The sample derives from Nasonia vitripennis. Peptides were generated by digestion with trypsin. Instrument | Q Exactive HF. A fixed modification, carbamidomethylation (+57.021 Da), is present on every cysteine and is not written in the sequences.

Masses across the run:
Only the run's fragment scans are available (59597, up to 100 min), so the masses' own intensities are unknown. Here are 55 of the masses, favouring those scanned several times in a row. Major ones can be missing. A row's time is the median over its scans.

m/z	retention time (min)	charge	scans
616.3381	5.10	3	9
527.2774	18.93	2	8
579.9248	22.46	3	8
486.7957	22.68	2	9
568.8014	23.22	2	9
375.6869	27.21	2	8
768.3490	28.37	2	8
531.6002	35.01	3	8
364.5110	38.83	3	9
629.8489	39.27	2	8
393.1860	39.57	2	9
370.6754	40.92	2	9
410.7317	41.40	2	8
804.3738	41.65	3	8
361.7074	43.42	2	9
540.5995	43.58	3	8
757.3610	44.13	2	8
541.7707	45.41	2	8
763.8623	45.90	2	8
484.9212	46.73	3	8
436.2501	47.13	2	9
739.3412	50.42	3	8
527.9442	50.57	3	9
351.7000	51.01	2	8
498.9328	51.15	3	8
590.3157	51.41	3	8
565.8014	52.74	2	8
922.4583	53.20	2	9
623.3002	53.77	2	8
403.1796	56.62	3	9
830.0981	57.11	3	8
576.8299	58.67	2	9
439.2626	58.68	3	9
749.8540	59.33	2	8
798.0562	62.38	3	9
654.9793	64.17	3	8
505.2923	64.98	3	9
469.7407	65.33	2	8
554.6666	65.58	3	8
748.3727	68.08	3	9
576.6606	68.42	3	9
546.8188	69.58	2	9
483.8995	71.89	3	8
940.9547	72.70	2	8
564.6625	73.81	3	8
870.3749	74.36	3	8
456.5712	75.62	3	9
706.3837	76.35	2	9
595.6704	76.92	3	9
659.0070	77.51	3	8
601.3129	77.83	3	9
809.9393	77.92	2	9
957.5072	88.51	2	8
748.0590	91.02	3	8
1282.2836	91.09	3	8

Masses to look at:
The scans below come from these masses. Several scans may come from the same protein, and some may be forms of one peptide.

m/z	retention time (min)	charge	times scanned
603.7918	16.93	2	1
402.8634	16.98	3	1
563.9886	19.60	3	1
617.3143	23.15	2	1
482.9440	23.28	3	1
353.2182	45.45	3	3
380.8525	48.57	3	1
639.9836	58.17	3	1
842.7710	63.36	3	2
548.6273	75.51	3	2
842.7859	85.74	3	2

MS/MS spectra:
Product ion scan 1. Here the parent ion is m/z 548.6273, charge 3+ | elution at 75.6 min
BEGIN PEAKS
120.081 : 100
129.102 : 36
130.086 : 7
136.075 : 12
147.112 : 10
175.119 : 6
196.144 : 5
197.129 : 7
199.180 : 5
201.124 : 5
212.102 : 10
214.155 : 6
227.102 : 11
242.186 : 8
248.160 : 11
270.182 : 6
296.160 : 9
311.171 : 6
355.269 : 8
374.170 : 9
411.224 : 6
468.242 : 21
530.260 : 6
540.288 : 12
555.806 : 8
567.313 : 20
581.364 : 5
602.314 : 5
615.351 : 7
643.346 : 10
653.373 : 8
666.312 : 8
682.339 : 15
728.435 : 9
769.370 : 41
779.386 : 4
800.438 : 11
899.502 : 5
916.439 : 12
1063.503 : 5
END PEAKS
Hits:
1. IKIPEFFSDVGYTK	high, 99%
From: Choline/carnitine acyltransferase domain-containing protein (A0A7M7H5K0)
Assigned peaks:
120.081	imm(F)
129.102	y1-H2O
130.086	y1-NH3
136.075	imm(Y)
147.112	y1
227.102	internal-PE
242.186	b2
248.160	y2
355.269	b3
374.170	internal-PEF
411.224	y3
468.242	y4
567.313	y5
581.364	b5
682.339	y6
728.435	b6
769.370	y7
916.439	y8
1063.503	y9

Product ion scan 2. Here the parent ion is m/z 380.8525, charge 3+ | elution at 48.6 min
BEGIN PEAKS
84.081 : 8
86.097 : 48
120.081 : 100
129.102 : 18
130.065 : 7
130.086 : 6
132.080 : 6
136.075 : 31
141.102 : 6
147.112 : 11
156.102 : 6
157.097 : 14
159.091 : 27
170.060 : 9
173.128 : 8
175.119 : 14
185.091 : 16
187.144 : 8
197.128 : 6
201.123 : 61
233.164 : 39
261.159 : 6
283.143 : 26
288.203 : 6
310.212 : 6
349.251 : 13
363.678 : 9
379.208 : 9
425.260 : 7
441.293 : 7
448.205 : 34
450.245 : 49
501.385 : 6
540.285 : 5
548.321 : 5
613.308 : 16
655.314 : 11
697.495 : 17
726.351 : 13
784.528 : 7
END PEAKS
Hits:
1. DIWADDHLR	high, 99%
From: Choline/carnitine acyltransferase domain-containing protein (A0A7M7H5K0)
Assigned peaks:
86.097	imm(L/I)
159.091	imm(W)
175.119	y1
201.123	a2
288.203	y2
363.678	y6++
425.260	y3
448.205	y7-NH3++
540.285	y4
655.314	y5
726.351	y6

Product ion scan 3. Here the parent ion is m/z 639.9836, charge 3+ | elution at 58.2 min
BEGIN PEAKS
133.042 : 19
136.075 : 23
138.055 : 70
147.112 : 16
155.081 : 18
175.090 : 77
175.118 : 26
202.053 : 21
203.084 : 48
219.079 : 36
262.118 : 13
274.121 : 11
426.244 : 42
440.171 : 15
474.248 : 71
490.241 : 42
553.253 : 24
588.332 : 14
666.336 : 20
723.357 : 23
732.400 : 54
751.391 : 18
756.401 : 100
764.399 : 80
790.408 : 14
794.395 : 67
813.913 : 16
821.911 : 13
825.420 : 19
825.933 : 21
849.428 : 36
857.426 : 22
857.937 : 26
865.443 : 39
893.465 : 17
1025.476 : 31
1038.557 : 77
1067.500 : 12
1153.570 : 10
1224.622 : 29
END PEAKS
Hits:
1. CAAHLIGAVCNYNDLVK	high, 99%
From: Choline/carnitine acyltransferase domain-containing protein (A0A7M7H5K0)
Assigned peaks:
133.042	a1
136.075	imm(Y)
147.112	y1
440.171	b4
553.253	b5
588.332	y5
666.336	b6
723.357	b7
751.391	y6
794.395	b8
865.443	y7
893.465	b9
1025.476	y8

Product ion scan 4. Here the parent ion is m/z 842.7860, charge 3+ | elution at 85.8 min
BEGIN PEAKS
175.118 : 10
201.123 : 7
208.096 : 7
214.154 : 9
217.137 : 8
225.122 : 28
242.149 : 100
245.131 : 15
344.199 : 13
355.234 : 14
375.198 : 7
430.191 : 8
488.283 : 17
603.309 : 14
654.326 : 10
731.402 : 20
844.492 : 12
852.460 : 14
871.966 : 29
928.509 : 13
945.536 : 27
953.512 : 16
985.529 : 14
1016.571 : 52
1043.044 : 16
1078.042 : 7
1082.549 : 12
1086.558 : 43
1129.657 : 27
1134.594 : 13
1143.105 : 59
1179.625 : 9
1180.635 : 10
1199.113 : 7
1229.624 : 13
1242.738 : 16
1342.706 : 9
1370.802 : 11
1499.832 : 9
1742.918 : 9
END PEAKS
Hits:
1. LQLSDNINEEQLIATIKDIAER	high, 99%
From: Choline/carnitine acyltransferase domain-containing protein (A0A7M7H5K0)
Assigned peaks:
175.118	y1
201.123	internal-LS
214.154	a2
225.122	b2-NH3
242.149	b2
355.234	b3
375.198	y3
430.191	internal-LSDN
488.283	y4
603.309	y5
731.402	y6
844.492	y7
871.966	y15++
928.509	y16++
945.536	y8
953.512	b17-H2O++
985.529	y17++
1016.571	y9
1043.044	y18++
1078.042	y19-NH3++
1086.558	y19++
1129.657	y10
1134.594	y20-NH3++
1143.105	y20++
1242.738	y11
1370.802	y12
1499.832	y13
1742.918	y15

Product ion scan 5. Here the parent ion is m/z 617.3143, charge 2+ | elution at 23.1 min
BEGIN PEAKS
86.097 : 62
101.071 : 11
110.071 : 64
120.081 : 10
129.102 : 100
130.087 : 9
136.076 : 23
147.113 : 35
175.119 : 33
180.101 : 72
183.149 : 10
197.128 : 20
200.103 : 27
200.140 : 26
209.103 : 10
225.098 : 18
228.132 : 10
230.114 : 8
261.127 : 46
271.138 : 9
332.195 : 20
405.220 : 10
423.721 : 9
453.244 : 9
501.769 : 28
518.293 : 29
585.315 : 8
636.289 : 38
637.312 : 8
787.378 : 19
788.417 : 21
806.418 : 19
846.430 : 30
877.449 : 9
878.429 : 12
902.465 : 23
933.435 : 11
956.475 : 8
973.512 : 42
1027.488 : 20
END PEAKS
Hits:
1. LM(ox)ANGNVSVNAK	high, 99%
From: Choline/carnitine acyltransferase domain-containing protein (A0A7M7H5K0)
Assigned peaks:
86.097	imm(L/I)
129.102	y1-H2O
130.087	y1-NH3
147.113	y1
197.128	b2-CH4SO
200.140	y2-H2O
261.127	b2
271.138	internal-GNV
332.195	y3
518.293	y5
585.315	precursor-CH4SO++
788.417	y8
902.465	y9
956.475	y10-NH3
973.512	y10

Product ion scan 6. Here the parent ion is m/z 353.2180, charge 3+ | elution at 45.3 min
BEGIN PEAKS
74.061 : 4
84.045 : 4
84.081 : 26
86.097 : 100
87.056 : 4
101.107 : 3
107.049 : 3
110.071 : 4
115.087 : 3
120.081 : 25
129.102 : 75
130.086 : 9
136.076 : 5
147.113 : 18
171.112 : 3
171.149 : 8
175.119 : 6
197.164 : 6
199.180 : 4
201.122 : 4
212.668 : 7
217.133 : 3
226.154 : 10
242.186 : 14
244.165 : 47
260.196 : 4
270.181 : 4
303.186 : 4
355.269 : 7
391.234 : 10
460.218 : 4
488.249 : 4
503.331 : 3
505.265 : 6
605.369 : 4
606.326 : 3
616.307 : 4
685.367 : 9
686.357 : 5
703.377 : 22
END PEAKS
Hits:
1. IKIPTNFPK	high, 99%
From: Choline/carnitine acyltransferase domain-containing protein (A0A7M7H5K0)
Assigned peaks:
74.061	y1++
84.081	imm(K-NH3)
86.097	imm(L/I)
87.056	imm(N)
101.107	imm(K)
120.081	imm(F)
129.102	y1-H2O
130.086	y1-NH3
147.113	y1
226.154	y2-H2O
242.186	b2
244.165	y2
355.269	b3
391.234	y3
460.218	internal-PTNF
488.249	y4-NH3
606.326	y5
685.367	y6-H2O
703.377	y6

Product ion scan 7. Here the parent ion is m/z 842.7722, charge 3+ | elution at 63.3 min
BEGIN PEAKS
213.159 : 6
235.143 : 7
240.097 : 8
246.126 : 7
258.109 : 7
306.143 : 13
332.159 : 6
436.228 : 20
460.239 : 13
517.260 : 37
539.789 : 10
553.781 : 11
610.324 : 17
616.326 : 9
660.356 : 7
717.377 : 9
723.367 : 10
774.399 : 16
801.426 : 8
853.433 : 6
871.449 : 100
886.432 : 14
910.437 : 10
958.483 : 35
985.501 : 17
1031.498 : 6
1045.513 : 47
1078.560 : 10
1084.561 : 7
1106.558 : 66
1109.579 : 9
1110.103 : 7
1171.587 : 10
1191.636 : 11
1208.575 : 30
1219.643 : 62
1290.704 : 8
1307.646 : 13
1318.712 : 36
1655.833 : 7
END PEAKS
Hits:
1. AAYLGYRDPVIVYSSPGTVGPSEK	fairly high, 90%
From: Choline/carnitine acyltransferase domain-containing protein (A0A7M7H5K0)
Assigned peaks:
213.159	internal-VI
306.143	b3
436.228	y9++
460.239	y4
517.260	y5
553.781	b10++
610.324	b11++
616.326	y6
717.377	y7
774.399	y8
853.433	y9-H2O
871.449	y9
910.437	b8
958.483	y10
1045.513	y11
1078.560	a10
1106.558	b10
1208.575	y12
1219.643	b11
1307.646	y13
1318.712	b12
1655.833	b15

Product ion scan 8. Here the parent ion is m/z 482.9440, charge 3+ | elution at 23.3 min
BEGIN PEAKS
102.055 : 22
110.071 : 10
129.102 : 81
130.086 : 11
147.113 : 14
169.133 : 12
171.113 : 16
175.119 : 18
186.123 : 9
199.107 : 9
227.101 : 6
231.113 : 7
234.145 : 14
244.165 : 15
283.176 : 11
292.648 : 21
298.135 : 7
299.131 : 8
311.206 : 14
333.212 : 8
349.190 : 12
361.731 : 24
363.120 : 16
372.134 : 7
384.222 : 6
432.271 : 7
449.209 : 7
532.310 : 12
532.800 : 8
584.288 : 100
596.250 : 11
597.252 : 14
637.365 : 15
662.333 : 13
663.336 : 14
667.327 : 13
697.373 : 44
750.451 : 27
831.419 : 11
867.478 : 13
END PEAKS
Hits:
1. TPGKPVGILTGNHR	high, 99%
From: Choline/carnitine acyltransferase domain-containing protein (A0A7M7H5K0)
Assigned peaks:
110.071	imm(H)
171.113	a2
175.119	y1
186.123	internal-GK
199.107	b2
283.176	internal-PGK
292.648	y5++
349.190	y6++
384.222	b4
432.271	b9++
584.288	y5
637.365	b7
697.373	y6
750.451	b8
867.478	y8

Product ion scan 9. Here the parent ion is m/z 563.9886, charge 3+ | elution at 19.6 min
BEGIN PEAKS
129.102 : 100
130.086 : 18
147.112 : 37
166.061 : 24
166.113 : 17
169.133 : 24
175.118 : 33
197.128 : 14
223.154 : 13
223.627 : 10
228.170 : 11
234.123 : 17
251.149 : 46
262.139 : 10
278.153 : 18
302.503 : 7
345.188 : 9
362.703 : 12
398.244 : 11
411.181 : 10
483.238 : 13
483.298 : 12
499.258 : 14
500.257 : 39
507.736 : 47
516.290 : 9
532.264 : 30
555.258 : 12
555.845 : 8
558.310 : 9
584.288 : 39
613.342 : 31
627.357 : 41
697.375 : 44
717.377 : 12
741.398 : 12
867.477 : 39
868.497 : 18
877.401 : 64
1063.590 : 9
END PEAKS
Against scan 8, this peptide measures about 243.13 Da heavier. Shared peaks include that scan's y1, y5, y6 and y8. Moved by the same mass: scan 8's b4 to 627.357 (b6 here).
Hits:
1. SRTPGKPVGILTGNHR	high, 99%
From: Choline/carnitine acyltransferase domain-containing protein (A0A7M7H5K0)
Assigned peaks:
175.118	y1
345.188	b3
362.703	b7++
483.238	y4
499.258	b5
558.310	precursor-NH3+++
584.288	y5
627.357	b6
697.375	y6
867.477	y8
1063.590	y10

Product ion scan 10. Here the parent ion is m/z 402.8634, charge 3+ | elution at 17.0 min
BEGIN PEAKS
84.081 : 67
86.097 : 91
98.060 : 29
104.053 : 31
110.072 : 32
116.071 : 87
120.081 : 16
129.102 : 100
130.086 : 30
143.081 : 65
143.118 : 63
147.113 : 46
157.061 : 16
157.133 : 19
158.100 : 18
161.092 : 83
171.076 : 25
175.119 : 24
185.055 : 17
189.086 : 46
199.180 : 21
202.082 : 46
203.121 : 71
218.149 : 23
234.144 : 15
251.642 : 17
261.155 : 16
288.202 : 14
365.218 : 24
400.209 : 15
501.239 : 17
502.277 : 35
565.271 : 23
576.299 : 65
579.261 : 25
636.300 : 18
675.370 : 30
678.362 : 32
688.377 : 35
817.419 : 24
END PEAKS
Hits:
1. STSNESVHFAK	high, 99%
From: Choline/carnitine acyltransferase domain-containing protein (A0A7M7H5K0)
Assigned peaks:
84.081	imm(K-NH3)
110.072	imm(H)
120.081	imm(F)
129.102	y1-H2O
130.086	y1-NH3
147.113	y1
161.092	a2
171.076	b2-H2O
189.086	b2
218.149	y2
251.642	y4++
365.218	y3
400.209	y7-H2O++
501.239	y9-NH3++
502.277	y4
688.377	y6
817.419	y7

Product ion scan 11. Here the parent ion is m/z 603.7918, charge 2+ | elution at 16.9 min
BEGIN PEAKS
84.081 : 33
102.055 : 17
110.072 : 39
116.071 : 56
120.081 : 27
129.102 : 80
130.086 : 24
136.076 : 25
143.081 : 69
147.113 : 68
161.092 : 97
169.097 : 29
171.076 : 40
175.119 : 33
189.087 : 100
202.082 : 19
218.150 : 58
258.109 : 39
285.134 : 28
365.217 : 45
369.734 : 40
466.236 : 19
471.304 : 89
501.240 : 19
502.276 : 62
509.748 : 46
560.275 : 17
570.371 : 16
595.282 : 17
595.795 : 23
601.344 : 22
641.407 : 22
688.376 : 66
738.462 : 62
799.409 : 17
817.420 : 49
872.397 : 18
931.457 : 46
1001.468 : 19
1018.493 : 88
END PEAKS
Same neutral mass as scan 10, at another charge and at about the same time. Shared peaks include that scan's b2, y1, y2, y3, y4, y6 and y7.
Hits:
1. STSNESVHFAK	high, 99%
From: Choline/carnitine acyltransferase domain-containing protein (A0A7M7H5K0)
Assigned peaks:
84.081	imm(K-NH3)
102.055	imm(E)
110.072	imm(H)
120.081	imm(F)
129.102	y1-H2O
130.086	y1-NH3
147.113	y1
161.092	a2
171.076	b2-H2O
189.087	b2
202.082	internal-SN
218.150	y2
258.109	b3-H2O
285.134	internal-HF
365.217	y3
466.236	y8++
501.240	y9-NH3++
502.276	y4
509.748	y9++
560.275	y10++
595.282	precursor-NH3++
601.344	y5
688.376	y6
799.409	y7-H2O
817.420	y7
931.457	y8
1001.468	y9-NH3
1018.493	y9

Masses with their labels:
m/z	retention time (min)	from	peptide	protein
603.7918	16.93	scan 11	STSNESVHFAK	Choline/carnitine acyltransferase domain-containing protein (A0A7M7H5K0)
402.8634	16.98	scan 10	STSNESVHFAK	Choline/carnitine acyltransferase domain-containing protein (A0A7M7H5K0)
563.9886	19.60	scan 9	SRTPGKPVGILTGNHR	Choline/carnitine acyltransferase domain-containing protein (A0A7M7H5K0)
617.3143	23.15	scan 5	LM(ox)ANGNVSVNAK	Choline/carnitine acyltransferase domain-containing protein (A0A7M7H5K0)
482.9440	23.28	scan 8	TPGKPVGILTGNHR	Choline/carnitine acyltransferase domain-containing protein (A0A7M7H5K0)
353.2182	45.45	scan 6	IKIPTNFPK	Choline/carnitine acyltransferase domain-containing protein (A0A7M7H5K0)
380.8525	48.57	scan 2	DIWADDHLR	Choline/carnitine acyltransferase domain-containing protein (A0A7M7H5K0)
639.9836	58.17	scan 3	CAAHLIGAVCNYNDLVK	Choline/carnitine acyltransferase domain-containing protein (A0A7M7H5K0)
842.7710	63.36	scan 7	AAYLGYRDPVIVYSSPGTVGPSEK	Choline/carnitine acyltransferase domain-containing protein (A0A7M7H5K0)
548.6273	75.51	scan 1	IKIPEFFSDVGYTK	Choline/carnitine acyltransferase domain-containing protein (A0A7M7H5K0)
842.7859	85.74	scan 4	LQLSDNINEEQLIATIKDIAER	Choline/carnitine acyltransferase domain-containing protein (A0A7M7H5K0)

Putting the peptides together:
- Scans 1, 2, 3, 4, 5, 6, 7, 8, 9, 10 and 11: 10 peptides of Choline/carnitine acyltransferase domain-containing protein (A0A7M7H5K0). These scans cover residues 225-248, 258-274, 330-376, 483-491, 584-606 and 646-659 of its 734 residues.